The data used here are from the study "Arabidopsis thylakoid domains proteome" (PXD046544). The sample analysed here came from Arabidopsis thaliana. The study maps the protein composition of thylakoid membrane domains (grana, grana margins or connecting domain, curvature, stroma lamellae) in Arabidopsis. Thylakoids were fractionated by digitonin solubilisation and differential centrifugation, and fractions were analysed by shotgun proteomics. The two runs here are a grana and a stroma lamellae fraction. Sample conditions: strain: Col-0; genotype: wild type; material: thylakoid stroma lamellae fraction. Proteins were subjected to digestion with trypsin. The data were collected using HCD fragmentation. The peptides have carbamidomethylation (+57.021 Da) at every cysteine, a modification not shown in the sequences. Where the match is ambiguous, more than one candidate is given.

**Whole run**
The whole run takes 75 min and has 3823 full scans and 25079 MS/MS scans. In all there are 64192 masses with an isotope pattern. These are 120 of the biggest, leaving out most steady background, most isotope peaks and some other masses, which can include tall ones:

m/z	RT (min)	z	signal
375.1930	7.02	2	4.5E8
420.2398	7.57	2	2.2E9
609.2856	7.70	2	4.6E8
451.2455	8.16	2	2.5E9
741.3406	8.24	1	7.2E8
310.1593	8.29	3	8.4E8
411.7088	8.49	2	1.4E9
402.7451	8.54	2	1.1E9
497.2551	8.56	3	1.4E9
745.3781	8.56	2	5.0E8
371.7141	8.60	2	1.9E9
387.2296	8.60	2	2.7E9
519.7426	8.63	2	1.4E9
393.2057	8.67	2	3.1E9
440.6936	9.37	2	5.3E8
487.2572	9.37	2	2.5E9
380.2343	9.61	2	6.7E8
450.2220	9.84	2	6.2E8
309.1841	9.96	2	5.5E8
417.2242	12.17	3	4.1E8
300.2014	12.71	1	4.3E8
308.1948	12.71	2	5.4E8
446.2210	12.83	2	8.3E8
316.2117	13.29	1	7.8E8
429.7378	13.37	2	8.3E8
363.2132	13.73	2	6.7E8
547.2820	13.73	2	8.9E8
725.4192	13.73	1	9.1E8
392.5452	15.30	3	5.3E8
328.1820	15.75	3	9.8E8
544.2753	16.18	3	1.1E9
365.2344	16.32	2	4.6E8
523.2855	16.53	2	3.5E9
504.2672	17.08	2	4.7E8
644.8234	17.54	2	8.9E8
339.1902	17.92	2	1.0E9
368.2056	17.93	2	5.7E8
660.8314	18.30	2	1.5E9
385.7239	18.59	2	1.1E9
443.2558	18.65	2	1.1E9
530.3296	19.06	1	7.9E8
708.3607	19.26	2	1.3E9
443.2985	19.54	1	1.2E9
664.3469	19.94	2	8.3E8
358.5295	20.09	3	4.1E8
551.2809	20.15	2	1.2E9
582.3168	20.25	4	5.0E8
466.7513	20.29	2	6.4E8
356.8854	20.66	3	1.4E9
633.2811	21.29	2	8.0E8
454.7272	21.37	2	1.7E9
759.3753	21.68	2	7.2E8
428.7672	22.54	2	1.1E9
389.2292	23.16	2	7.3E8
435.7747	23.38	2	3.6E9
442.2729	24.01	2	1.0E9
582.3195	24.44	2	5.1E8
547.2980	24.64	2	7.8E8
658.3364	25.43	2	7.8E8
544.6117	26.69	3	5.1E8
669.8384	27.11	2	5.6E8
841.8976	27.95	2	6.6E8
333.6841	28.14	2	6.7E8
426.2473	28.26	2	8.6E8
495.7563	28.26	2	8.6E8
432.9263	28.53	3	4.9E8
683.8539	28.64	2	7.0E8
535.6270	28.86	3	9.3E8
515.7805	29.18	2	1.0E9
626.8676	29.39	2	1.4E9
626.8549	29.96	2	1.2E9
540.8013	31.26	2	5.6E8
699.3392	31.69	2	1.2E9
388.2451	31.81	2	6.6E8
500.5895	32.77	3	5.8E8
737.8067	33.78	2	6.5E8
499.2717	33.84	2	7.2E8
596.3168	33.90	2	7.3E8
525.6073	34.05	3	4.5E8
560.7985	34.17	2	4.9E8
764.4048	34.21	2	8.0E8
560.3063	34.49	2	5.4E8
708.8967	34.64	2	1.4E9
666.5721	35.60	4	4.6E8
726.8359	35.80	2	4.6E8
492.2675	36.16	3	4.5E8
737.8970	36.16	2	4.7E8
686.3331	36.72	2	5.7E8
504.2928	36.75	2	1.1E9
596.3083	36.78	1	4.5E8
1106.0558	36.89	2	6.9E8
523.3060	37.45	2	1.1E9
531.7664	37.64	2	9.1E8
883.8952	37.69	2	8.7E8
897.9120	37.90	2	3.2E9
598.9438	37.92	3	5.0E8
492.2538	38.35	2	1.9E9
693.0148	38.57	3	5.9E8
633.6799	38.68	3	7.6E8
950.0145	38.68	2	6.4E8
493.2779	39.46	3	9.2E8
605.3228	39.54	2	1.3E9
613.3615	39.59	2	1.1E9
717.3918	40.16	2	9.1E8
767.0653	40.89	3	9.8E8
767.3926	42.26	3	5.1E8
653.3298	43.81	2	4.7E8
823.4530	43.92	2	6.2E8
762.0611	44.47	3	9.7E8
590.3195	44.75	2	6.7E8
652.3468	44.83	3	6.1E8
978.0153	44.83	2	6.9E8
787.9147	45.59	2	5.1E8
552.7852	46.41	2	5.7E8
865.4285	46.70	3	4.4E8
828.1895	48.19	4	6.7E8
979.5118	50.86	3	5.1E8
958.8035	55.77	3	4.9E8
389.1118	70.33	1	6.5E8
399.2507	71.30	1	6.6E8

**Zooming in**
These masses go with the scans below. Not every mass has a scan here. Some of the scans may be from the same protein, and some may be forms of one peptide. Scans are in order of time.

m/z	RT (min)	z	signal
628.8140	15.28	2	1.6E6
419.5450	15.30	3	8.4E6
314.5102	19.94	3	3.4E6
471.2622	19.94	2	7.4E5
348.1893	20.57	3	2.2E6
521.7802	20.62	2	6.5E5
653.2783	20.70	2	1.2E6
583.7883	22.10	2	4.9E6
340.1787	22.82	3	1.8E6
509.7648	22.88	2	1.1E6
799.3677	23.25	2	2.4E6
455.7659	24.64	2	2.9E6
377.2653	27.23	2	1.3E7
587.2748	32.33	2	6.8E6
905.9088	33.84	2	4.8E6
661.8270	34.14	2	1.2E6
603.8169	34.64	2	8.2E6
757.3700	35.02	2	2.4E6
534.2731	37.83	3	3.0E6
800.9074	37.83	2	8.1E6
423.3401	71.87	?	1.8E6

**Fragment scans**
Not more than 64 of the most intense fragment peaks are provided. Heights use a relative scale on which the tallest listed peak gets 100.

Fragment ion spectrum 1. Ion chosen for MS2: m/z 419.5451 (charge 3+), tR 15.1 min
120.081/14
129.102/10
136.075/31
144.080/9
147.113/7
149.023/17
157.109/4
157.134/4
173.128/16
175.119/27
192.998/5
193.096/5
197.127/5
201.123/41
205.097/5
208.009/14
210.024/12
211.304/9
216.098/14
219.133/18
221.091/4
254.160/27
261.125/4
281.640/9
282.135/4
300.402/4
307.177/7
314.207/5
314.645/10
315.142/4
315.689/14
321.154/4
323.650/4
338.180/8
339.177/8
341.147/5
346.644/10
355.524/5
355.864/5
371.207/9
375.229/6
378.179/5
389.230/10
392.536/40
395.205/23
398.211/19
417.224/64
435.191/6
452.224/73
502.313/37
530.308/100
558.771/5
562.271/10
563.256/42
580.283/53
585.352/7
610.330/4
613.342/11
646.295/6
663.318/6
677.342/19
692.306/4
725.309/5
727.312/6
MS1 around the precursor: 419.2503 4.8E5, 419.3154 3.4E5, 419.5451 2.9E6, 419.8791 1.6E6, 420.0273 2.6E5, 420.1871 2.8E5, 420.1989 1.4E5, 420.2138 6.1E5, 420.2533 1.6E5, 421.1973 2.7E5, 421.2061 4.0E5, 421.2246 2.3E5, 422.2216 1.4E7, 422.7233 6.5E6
Fragment matches: 136.075 -> imm. Y; 157.109 -> y1-H2O; 175.119 -> y1; 193.096 -> int(GY-CO); 221.091 -> int(GY); 254.160 -> b2; 261.125 -> int(PY); 282.135 -> y5-NH3^2+; 321.154 -> y2-NH3; 338.180 -> y2; 339.177 -> b5^2+; 378.179 -> y3-NH3; 389.230 -> a3; 395.205 -> y3; 398.211 -> precursor-CH4SO^3+; 417.224 -> b3; 435.191 -> y4-NH3; 452.224 -> y4; 502.313 -> a4; 530.308 -> b4; 563.256 -> y5-NH3; 580.283 -> y5; 613.342 -> b5-CH4SO; 663.318 -> y6-CH4SO; 677.342 -> b5; 727.312 -> y6
Best match: RPYLM(+15.99)QGGYR
Confidence: 99%
From: hypothetical protein (AT9943_LOCUS14067, A0A7G2ESL0)

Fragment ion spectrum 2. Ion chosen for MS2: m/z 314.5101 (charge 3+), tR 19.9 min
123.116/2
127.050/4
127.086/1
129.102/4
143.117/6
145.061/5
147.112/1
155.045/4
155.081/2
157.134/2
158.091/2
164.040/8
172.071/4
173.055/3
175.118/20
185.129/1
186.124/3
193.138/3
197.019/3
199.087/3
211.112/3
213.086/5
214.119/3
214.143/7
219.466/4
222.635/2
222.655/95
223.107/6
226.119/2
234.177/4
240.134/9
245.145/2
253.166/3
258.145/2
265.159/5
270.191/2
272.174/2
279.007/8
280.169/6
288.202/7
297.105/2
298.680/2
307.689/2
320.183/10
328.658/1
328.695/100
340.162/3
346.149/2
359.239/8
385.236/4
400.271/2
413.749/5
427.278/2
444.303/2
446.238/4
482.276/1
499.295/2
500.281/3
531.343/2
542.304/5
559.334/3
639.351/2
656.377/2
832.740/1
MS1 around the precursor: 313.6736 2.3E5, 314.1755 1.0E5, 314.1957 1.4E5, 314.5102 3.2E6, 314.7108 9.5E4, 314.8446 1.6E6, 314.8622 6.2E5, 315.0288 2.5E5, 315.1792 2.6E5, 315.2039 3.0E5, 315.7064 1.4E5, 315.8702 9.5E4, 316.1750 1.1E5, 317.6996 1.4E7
Fragment matches: 145.061 -> a2; 155.045 -> b2-H2O; 158.091 -> y1-NH3; 173.055 -> b2; 175.118 -> y1; 213.086 -> int(PD); 214.143 -> y3-NH3^2+; 219.466 -> y5^3+; 222.655 -> y3^2+; 258.145 -> a3; 270.191 -> int(LR); 280.169 -> y4^2+; 320.183 -> y5-NH3^2+; 328.695 -> y5^2+; 385.236 -> y6^2+; 413.749 -> y7^2+; 427.278 -> y3-NH3; 444.303 -> y3; 542.304 -> y4-NH3; 559.334 -> y4; 639.351 -> y5-NH3; 656.377 -> y5
Best match: DGIPDLRR
Confidence: 99%
From: hypothetical protein (AT9943_LOCUS14067, A0A7G2ESL0)

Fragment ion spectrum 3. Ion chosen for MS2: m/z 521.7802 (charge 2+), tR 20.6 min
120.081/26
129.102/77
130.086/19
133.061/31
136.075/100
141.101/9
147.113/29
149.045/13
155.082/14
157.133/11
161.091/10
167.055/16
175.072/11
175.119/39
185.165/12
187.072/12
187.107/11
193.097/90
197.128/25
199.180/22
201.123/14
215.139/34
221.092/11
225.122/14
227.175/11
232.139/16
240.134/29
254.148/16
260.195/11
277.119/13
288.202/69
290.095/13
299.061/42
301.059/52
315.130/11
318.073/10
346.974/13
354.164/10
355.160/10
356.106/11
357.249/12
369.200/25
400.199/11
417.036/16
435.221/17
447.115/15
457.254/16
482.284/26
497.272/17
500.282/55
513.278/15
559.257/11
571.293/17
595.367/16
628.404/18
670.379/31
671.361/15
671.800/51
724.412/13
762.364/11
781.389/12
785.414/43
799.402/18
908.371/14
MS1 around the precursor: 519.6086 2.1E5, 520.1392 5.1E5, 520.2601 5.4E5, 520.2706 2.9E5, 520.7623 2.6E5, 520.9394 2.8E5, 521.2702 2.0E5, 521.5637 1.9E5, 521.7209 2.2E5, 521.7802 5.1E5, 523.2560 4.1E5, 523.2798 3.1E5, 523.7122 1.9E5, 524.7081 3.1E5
Fragment matches: 175.119 -> y1; 240.134 -> b2-H2O; 288.202 -> y2; 355.160 -> b3-H2O; 457.254 -> y8^2+; 500.282 -> y4; 670.379 -> y6; 785.414 -> y7
Best match: EKDGIPDLR
Confidence: 95%
From: hypothetical protein (AT9943_LOCUS14067, A0A7G2ESL0)

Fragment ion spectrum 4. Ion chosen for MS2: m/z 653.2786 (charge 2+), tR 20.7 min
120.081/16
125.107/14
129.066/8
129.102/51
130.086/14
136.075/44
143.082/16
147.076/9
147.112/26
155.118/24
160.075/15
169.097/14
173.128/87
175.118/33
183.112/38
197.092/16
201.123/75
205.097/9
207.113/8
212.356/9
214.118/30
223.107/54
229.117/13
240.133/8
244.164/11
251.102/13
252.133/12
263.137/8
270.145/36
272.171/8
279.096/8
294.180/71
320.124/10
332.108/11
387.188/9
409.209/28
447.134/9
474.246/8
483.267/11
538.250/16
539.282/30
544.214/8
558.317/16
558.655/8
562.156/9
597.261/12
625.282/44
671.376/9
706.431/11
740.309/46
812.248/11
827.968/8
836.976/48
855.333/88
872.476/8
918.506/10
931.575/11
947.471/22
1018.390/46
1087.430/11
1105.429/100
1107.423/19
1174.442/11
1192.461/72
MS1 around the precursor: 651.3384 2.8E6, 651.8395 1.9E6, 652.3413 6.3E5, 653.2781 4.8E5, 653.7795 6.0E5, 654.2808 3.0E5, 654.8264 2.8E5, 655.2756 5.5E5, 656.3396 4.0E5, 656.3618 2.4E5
Fragment matches: 120.081 -> imm. F; 129.102 -> y1-H2O; 130.086 -> y1-NH3; 136.075 -> imm. Y; 147.112 -> y1; 173.128 -> a2; 183.112 -> b2-H2O; 201.123 -> b2; 223.107 -> int(SY-CO); 251.102 -> int(SY); 270.145 -> b3-H2O; 279.096 -> int(YD); 294.180 -> y2; 332.108 -> int(DSE); 409.209 -> y3; 447.134 -> int(DDSE); 538.250 -> y4; 544.214 -> y9-H2O^2+; 625.282 -> y5; 740.309 -> y6; 855.333 -> y7; 1018.390 -> y8; 1087.430 -> y9-H2O; 1105.429 -> y9; 1174.442 -> y10-H2O; 1192.461 -> y10
Best match: LSSYDDSEDFK
Confidence: 99%
From: hypothetical protein (AT9943_LOCUS14067, A0A7G2ESL0)

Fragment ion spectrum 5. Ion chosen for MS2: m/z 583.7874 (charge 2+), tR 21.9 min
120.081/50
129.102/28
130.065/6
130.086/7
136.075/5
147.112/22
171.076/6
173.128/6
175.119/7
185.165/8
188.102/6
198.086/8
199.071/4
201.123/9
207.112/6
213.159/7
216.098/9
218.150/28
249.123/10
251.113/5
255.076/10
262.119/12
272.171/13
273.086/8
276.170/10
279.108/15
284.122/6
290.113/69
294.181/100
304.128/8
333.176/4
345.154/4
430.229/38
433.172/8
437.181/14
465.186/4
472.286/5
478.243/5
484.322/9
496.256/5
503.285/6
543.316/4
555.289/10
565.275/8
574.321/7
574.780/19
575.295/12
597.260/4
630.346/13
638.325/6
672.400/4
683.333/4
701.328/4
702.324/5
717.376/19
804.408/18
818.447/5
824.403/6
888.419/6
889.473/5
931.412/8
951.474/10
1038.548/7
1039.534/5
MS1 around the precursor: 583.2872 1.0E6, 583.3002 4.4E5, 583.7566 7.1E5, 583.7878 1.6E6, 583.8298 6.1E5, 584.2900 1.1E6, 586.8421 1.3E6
Fragment matches: 120.081 -> imm. F; 129.102 -> y1-H2O; 130.086 -> y1-NH3; 147.112 -> y1; 188.102 -> a2; 198.086 -> b2-H2O; 199.071 -> b2-NH3; 201.123 -> y2-NH3; 216.098 -> b2; 218.150 -> y2; 284.122 -> int(PDA); 333.176 -> y3; 345.154 -> b3-H2O; 430.229 -> y4; 433.172 -> b4-NH3; 543.316 -> y5; 574.780 -> precursor-H2O^2+; 630.346 -> y6; 717.376 -> y7; 804.408 -> y8; 931.412 -> b9-H2O; 951.474 -> y9
Best match: QSFSSSLPDAK
Confidence: 99%
From: hypothetical protein (AT9943_LOCUS14067, A0A7G2ESL0)

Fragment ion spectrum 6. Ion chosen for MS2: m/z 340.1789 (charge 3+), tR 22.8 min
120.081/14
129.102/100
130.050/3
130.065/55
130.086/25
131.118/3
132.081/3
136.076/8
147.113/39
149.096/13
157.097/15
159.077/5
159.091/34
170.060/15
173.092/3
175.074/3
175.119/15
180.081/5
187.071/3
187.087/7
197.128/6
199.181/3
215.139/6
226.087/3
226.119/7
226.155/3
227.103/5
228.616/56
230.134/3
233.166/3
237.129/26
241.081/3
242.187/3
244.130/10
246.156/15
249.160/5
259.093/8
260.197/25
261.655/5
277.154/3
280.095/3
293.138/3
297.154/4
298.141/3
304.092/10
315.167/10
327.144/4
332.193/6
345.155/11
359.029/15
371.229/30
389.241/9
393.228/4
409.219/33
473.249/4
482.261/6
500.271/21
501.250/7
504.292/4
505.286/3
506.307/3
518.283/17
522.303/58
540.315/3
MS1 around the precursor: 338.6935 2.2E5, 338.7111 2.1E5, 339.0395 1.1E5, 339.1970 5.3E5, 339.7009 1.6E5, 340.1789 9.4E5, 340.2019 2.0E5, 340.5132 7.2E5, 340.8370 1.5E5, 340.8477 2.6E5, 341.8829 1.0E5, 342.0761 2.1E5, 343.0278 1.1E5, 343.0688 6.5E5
Fragment matches: 129.102 -> y1-H2O; 130.086 -> y1-NH3; 147.113 -> y1; 159.091 -> imm. W; 226.119 -> b2-H2O; 227.103 -> b2-NH3; 242.187 -> y2-H2O; 244.130 -> b2; 260.197 -> y2; 297.154 -> b3-H2O; 298.141 -> b3-NH3; 315.167 -> b3; 371.229 -> y3-H2O; 389.241 -> y3; 473.249 -> a4; 500.271 -> y4-H2O; 501.250 -> b4; 518.283 -> y4
Best match: KDAWEELK
Confidence: 99%
From: Small ribosomal subunit protein cS23z (At1g68590, Q9SX22) (or a close relative)

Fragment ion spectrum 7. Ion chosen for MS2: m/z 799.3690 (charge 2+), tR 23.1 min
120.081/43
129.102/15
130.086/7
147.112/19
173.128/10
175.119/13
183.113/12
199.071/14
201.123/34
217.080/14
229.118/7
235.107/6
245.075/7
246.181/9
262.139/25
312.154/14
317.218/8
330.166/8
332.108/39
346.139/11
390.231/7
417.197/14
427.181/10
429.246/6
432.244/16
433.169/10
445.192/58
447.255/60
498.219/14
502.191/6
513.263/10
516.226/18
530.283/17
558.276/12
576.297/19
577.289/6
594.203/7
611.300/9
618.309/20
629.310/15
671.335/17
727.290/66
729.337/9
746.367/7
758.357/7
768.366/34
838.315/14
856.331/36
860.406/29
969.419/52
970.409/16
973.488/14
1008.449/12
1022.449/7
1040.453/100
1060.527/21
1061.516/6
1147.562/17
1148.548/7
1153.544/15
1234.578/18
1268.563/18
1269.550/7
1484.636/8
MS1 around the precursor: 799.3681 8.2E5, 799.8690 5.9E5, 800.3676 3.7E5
Fragment matches: 120.081 -> imm. F; 129.102 -> y1-H2O; 130.086 -> y1-NH3; 147.112 -> y1; 199.071 -> b2-H2O; 217.080 -> b2; 246.181 -> y2; 317.218 -> y3; 346.139 -> b3-H2O; 432.244 -> y4; 433.169 -> b4-H2O; 618.309 -> y6; 729.337 -> y7-NH3; 746.367 -> y7; 860.406 -> y8; 973.488 -> y9; 1060.527 -> y10; 1147.562 -> y11; 1234.578 -> y12
Best match: ESFSSSLNQGEN(+0.98)AVK
Confidence: 99%
From: hypothetical protein (AT9943_LOCUS14067, A0A7G2ESL0)

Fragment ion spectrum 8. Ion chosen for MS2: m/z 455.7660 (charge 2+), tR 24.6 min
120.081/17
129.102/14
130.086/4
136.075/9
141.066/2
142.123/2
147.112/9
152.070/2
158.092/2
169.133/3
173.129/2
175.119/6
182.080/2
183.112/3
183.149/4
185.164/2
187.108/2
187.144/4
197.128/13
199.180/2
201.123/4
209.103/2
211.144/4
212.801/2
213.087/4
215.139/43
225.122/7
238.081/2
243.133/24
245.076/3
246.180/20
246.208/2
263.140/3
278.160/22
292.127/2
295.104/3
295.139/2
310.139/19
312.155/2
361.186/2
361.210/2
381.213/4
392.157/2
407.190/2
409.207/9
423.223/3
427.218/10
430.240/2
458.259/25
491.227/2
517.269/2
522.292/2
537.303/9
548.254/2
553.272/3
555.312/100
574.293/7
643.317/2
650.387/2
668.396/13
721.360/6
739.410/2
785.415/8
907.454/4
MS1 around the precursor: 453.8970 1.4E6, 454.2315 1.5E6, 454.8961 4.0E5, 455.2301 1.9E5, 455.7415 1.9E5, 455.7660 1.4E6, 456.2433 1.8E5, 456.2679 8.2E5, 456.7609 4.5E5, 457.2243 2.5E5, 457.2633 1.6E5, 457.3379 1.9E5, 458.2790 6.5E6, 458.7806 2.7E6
Fragment matches: 129.102 -> y1-H2O; 130.086 -> y1-NH3; 147.112 -> y1; 183.149 -> int(LP-CO); 211.144 -> int(LP); 213.087 -> int(PD); 215.139 -> a2; 225.122 -> b2-H2O; 243.133 -> b2; 246.180 -> y2; 278.160 -> y5^2+; 310.139 -> int(PPD); 312.155 -> int(PDV); 361.210 -> y3; 409.207 -> int(PPDV); 423.223 -> int(LPPD); 458.259 -> y4; 537.303 -> y5-H2O; 555.312 -> y5; 650.387 -> y6-H2O; 668.396 -> y6
Best match: ELLPPDVK
Confidence: 99%
From: hypothetical protein (AT9943_LOCUS14067, A0A7G2ESL0)

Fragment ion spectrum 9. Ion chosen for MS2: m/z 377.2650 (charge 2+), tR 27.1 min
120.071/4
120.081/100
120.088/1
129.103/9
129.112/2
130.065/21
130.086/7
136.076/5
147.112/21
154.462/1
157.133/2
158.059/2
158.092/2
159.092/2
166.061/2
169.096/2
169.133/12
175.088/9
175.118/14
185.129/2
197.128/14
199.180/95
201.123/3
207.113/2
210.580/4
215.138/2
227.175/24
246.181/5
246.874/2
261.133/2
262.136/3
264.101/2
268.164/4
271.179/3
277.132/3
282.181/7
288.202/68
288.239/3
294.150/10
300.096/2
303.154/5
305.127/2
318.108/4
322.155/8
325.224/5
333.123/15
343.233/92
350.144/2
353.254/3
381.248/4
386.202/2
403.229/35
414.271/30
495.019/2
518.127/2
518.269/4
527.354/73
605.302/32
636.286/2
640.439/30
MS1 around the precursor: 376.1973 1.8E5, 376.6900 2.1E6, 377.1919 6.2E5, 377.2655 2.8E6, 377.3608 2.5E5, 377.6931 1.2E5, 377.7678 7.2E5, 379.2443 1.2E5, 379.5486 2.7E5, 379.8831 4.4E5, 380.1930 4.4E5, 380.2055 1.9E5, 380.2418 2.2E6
Fragment matches: 129.103 -> y1-H2O; 130.086 -> y1-NH3; 147.112 -> y1; 157.133 -> int(LA-CO); 169.096 -> int(AP); 169.133 -> int(PV-CO); 185.129 -> int(LA); 197.128 -> int(PV); 199.180 -> a2; 227.175 -> b2; 246.181 -> y2; 268.164 -> int(APV); 282.181 -> int(LAP); 325.224 -> y3-H2O; 343.233 -> y3; 381.248 -> int(LAPV); 414.271 -> y4; 527.354 -> y5; 640.439 -> y6
Best match: LLLAPVK
Confidence: 99%
From: hypothetical protein (AT9943_LOCUS14067, A0A7G2ESL0)

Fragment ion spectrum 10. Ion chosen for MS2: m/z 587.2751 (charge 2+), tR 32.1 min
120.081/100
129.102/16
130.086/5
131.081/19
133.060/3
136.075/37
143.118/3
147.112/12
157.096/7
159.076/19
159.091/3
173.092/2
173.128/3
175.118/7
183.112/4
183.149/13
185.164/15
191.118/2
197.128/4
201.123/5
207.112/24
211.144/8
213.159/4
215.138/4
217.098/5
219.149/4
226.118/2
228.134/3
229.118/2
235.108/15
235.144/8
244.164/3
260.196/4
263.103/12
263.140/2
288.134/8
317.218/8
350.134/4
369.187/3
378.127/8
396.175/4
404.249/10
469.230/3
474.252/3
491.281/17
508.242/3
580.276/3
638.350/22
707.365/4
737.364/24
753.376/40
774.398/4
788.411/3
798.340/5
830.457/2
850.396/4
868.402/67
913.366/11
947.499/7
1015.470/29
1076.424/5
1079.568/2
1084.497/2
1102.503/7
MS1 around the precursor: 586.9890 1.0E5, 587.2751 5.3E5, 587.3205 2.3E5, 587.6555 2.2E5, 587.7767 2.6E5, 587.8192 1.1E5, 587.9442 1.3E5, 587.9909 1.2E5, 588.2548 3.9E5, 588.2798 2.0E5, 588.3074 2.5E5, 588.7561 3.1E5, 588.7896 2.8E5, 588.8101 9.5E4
Fragment matches: 120.081 -> imm. F; 129.102 -> y1-H2O; 130.086 -> y1-NH3; 131.081 -> a2; 147.112 -> y1; 159.076 -> b2; 207.112 -> int(SF-CO); 217.098 -> int(SF-H2O); 235.108 -> int(SF); 260.196 -> y2; 263.103 -> int(FD); 288.134 -> b3-H2O; 317.218 -> y3; 350.134 -> int(SFD); 378.127 -> int(FDD); 404.249 -> y4; 474.252 -> y5-NH3; 491.281 -> y5; 508.242 -> y9^2+; 638.350 -> y6; 753.376 -> y7; 850.396 -> y8-H2O; 868.402 -> y8; 1015.470 -> y9; 1084.497 -> y10-H2O; 1102.503 -> y10
Best match: ASFDDFSSGLK
Confidence: 99%
From: hypothetical protein (AT9943_LOCUS14067, A0A7G2ESL0)

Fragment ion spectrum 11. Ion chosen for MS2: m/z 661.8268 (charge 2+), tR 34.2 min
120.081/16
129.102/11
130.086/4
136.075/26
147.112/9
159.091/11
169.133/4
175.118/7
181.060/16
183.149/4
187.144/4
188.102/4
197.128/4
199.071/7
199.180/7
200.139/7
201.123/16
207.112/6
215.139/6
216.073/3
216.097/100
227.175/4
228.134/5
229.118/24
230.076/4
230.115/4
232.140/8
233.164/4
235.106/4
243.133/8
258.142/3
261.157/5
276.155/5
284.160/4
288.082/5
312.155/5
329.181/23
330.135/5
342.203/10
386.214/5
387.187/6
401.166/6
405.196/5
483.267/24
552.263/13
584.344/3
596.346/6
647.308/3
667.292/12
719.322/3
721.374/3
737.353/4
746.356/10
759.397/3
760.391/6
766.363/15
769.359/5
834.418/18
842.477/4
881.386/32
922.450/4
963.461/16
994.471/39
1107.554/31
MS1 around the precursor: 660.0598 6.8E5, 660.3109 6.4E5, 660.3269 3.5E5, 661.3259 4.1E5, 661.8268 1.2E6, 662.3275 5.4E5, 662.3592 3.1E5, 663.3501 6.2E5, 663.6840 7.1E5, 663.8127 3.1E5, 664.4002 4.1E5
Fragment matches: 120.081 -> imm. F; 129.102 -> y1-H2O; 130.086 -> y1-NH3; 147.112 -> y1; 188.102 -> a2; 199.071 -> b2-NH3; 199.180 -> int(II-CO); 201.123 -> int(ID-CO); 216.097 -> b2; 227.175 -> int(II); 229.118 -> int(ID); 258.142 -> y2-H2O; 276.155 -> y2; 312.155 -> b3-NH3; 329.181 -> b3; 342.203 -> int(IID); 387.187 -> y3-H2O; 405.196 -> y3; 552.263 -> y4; 667.292 -> y5; 766.363 -> y6; 881.386 -> y7; 994.471 -> y8; 1107.554 -> y9
Best match: SQIIDVDFEEK
Confidence: 99%
From: Replicase polyprotein 1ab protein (AXX17_At2g42460, A0A178VWG8)

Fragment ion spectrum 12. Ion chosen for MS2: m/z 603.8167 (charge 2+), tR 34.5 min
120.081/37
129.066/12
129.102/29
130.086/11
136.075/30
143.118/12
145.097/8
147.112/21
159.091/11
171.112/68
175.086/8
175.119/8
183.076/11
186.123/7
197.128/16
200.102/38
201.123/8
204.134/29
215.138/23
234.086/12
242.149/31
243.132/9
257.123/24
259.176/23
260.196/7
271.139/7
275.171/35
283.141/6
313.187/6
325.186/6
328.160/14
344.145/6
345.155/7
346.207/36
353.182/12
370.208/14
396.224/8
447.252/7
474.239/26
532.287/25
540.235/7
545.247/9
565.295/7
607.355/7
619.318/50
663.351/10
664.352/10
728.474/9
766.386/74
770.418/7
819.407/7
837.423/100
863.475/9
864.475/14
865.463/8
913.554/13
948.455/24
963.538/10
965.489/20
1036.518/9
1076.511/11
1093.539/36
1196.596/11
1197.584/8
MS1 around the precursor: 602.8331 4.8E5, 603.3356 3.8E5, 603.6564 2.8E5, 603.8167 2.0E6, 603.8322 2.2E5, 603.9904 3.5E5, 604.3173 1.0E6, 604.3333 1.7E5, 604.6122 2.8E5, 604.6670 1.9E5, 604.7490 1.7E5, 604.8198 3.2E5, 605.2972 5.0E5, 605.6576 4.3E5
Fragment matches: 120.081 -> imm. F; 129.066 -> int(GA); 129.102 -> y1-H2O; 130.086 -> y1-NH3; 143.118 -> a2; 147.112 -> y1; 159.091 -> imm. W; 171.112 -> b2; 186.123 -> y2-H2O; 200.102 -> int(AQ); 204.134 -> y2; 242.149 -> b3; 257.123 -> int(GAQ); 271.139 -> int(AQA); 275.171 -> y3; 328.160 -> int(GAQA); 345.155 -> int(SWA); 346.207 -> y4; 353.182 -> b4-NH3; 370.208 -> b4; 474.239 -> y9-H2O^2+; 532.287 -> y5; 619.318 -> y6; 766.386 -> y7; 819.407 -> y8-H2O; 837.423 -> y8; 948.455 -> y9-NH3; 965.489 -> y9; 1036.518 -> y10; 1076.511 -> y11-NH3; 1093.539 -> y11
Best match: LGAQAFSWAAGK
Confidence: 99%
From: hypothetical protein (AT9943_LOCUS14067, A0A7G2ESL0)

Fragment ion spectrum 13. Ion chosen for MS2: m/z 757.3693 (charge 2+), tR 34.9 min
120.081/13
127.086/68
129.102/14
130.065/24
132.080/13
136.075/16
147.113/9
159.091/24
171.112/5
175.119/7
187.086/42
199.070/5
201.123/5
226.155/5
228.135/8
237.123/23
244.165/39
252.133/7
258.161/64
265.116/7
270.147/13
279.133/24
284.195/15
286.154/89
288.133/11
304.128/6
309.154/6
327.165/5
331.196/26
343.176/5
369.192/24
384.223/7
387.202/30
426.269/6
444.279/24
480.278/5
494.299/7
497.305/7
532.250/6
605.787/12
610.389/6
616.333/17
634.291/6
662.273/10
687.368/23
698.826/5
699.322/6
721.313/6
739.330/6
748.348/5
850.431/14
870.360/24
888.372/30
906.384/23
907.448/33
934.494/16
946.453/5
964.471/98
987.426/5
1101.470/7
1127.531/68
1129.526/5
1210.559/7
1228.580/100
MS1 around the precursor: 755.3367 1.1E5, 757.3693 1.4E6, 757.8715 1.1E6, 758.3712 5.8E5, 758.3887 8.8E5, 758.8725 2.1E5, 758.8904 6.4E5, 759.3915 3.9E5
Fragment matches: 129.102 -> y1-H2O; 136.075 -> imm. Y; 147.113 -> y1; 159.091 -> imm. W; 201.123 -> int(LS); 226.155 -> y2-H2O; 237.123 -> int(TY-CO); 244.165 -> y2; 258.161 -> a2; 265.116 -> int(TY); 286.154 -> b2; 288.133 -> int(WT); 331.196 -> y3; 369.192 -> b3-H2O; 387.202 -> b3; 426.269 -> y4-H2O; 444.279 -> y4; 532.250 -> b4-H2O; 605.787 -> y12-H2O^2+; 616.333 -> y6; 687.368 -> y7; 698.826 -> y13-H2O^2+; 699.322 -> y13-NH3^2+; 850.431 -> y8; 907.448 -> y9; 946.453 -> y10-H2O; 964.471 -> y10; 1127.531 -> y11; 1228.580 -> y12
Best match: VWTYGGYAGDLSPK
Confidence: 99%
From: hypothetical protein (AT9943_LOCUS14067, A0A7G2ESL0)

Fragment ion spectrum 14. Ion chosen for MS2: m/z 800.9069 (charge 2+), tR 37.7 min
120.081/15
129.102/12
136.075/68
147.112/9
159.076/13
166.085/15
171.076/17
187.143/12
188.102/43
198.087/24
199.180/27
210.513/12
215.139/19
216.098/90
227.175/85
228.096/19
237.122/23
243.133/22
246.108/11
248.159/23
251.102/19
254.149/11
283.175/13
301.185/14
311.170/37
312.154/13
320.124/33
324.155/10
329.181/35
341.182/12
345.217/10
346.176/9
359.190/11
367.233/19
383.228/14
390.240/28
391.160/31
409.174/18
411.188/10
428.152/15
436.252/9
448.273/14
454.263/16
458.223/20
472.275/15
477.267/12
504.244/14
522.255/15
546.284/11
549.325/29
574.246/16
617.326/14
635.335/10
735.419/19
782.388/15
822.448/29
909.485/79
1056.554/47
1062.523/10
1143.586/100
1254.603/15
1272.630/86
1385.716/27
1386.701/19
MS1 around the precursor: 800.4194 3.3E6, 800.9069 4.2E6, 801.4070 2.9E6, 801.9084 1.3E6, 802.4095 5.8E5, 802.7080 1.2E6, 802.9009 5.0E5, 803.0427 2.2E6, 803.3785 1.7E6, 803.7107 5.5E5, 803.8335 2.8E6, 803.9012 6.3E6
Fragment matches: 120.081 -> imm. F; 129.102 -> y1-H2O; 147.112 -> y1; 187.143 -> int(TL-CO); 188.102 -> a2; 198.087 -> b2-H2O; 215.139 -> int(TL); 216.098 -> b2; 243.133 -> int(LE); 248.159 -> y2; 301.185 -> a3; 311.170 -> b3-H2O; 312.154 -> b3-NH3; 329.181 -> b3; 409.174 -> int(SFSS); 448.273 -> y4; 458.223 -> b4; 549.325 -> y5; 735.419 -> y7; 822.448 -> y8; 909.485 -> y9; 1056.554 -> y10; 1143.586 -> y11; 1254.603 -> y12-H2O; 1272.630 -> y12; 1385.716 -> y13
Best match: NTLESFSSSVTSITK
Confidence: 99%
From: hypothetical protein (AT9943_LOCUS14067, A0A7G2ESL0)

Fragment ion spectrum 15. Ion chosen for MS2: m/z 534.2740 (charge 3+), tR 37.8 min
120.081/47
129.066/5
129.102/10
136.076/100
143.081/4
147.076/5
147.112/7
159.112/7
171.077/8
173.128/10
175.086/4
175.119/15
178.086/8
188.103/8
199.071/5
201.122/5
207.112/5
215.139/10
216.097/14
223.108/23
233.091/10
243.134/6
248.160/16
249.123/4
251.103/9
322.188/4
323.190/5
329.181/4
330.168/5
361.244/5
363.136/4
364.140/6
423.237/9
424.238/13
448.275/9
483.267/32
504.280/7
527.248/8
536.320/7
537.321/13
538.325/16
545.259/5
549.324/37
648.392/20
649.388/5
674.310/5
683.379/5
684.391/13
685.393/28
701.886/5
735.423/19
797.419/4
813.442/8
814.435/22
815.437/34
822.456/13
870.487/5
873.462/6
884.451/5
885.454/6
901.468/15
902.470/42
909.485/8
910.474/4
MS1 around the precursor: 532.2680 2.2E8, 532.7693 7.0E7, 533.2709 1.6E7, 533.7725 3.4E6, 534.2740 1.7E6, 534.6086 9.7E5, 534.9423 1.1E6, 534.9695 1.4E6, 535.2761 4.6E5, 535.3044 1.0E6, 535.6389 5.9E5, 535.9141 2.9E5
Same neutral mass as scan 14, in a different charge state and at about the same time. The peaks in common include scan 14's b3, y1, y2, y4, y5, y7, y8 and y9.
Fragment matches: 120.081 -> imm. F; 129.102 -> y1-H2O; 147.112 -> y1; 188.103 -> a2; 199.071 -> b2-NH3; 216.097 -> b2; 248.160 -> y2; 329.181 -> b3; 330.168 -> int(LES); 361.244 -> y3; 448.275 -> y4; 527.248 -> b5-H2O; 545.259 -> b5; 549.324 -> y5; 648.392 -> y6; 674.310 -> b6-H2O; 735.423 -> y7; 822.456 -> y8; 909.485 -> y9
Best match: NTLESFSSSVTSITK
Confidence: 99%
From: hypothetical protein (AT9943_LOCUS14067, A0A7G2ESL0)

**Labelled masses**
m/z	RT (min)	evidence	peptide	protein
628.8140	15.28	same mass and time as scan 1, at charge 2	RPYLM(+15.99)QGGYR	hypothetical protein (A0A7G2ESL0)
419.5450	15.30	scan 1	RPYLM(+15.99)QGGYR	hypothetical protein (A0A7G2ESL0)
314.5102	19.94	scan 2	DGIPDLRR	hypothetical protein (A0A7G2ESL0)
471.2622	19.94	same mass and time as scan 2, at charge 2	DGIPDLRR	hypothetical protein (A0A7G2ESL0)
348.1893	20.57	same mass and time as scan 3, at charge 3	EKDGIPDLR	hypothetical protein (A0A7G2ESL0)
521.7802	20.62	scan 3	EKDGIPDLR	hypothetical protein (A0A7G2ESL0)
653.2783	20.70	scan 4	LSSYDDSEDFK	hypothetical protein (A0A7G2ESL0)
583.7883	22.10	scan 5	QSFSSSLPDAK	hypothetical protein (A0A7G2ESL0)
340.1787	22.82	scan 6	KDAWEELK	At1g68590 (or a close relative)
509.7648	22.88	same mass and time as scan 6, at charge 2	KDAWEELK	At1g68590 (or a close relative)
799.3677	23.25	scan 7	ESFSSSLNQGEN(+0.98)AVK	hypothetical protein (A0A7G2ESL0)
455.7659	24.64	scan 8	ELLPPDVK	hypothetical protein (A0A7G2ESL0)
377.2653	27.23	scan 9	LLLAPVK	hypothetical protein (A0A7G2ESL0)
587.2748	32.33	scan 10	ASFDDFSSGLK	hypothetical protein (A0A7G2ESL0)
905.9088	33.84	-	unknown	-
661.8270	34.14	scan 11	SQIIDVDFEEK	Replicase polyprotein 1ab protein (A0A178VWG8)
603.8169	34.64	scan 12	LGAQAFSWAAGK	hypothetical protein (A0A7G2ESL0)
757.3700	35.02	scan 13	VWTYGGYAGDLSPK	hypothetical protein (A0A7G2ESL0)
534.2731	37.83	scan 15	NTLESFSSSVTSITK	hypothetical protein (A0A7G2ESL0)
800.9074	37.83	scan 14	NTLESFSSSVTSITK	hypothetical protein (A0A7G2ESL0)
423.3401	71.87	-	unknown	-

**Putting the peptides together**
- Scans 1, 2, 3, 4, 5, 7, 8, 9, 10, 12, 13, 14 and 15: 12 peptides of hypothetical protein (AT9943_LOCUS14067, A0A7G2ESL0). These scans cover residues 147-168, 180-209, 286-293, 355-368, 392-401, 474-483, 559-569 and 574-592 of its 717 residues.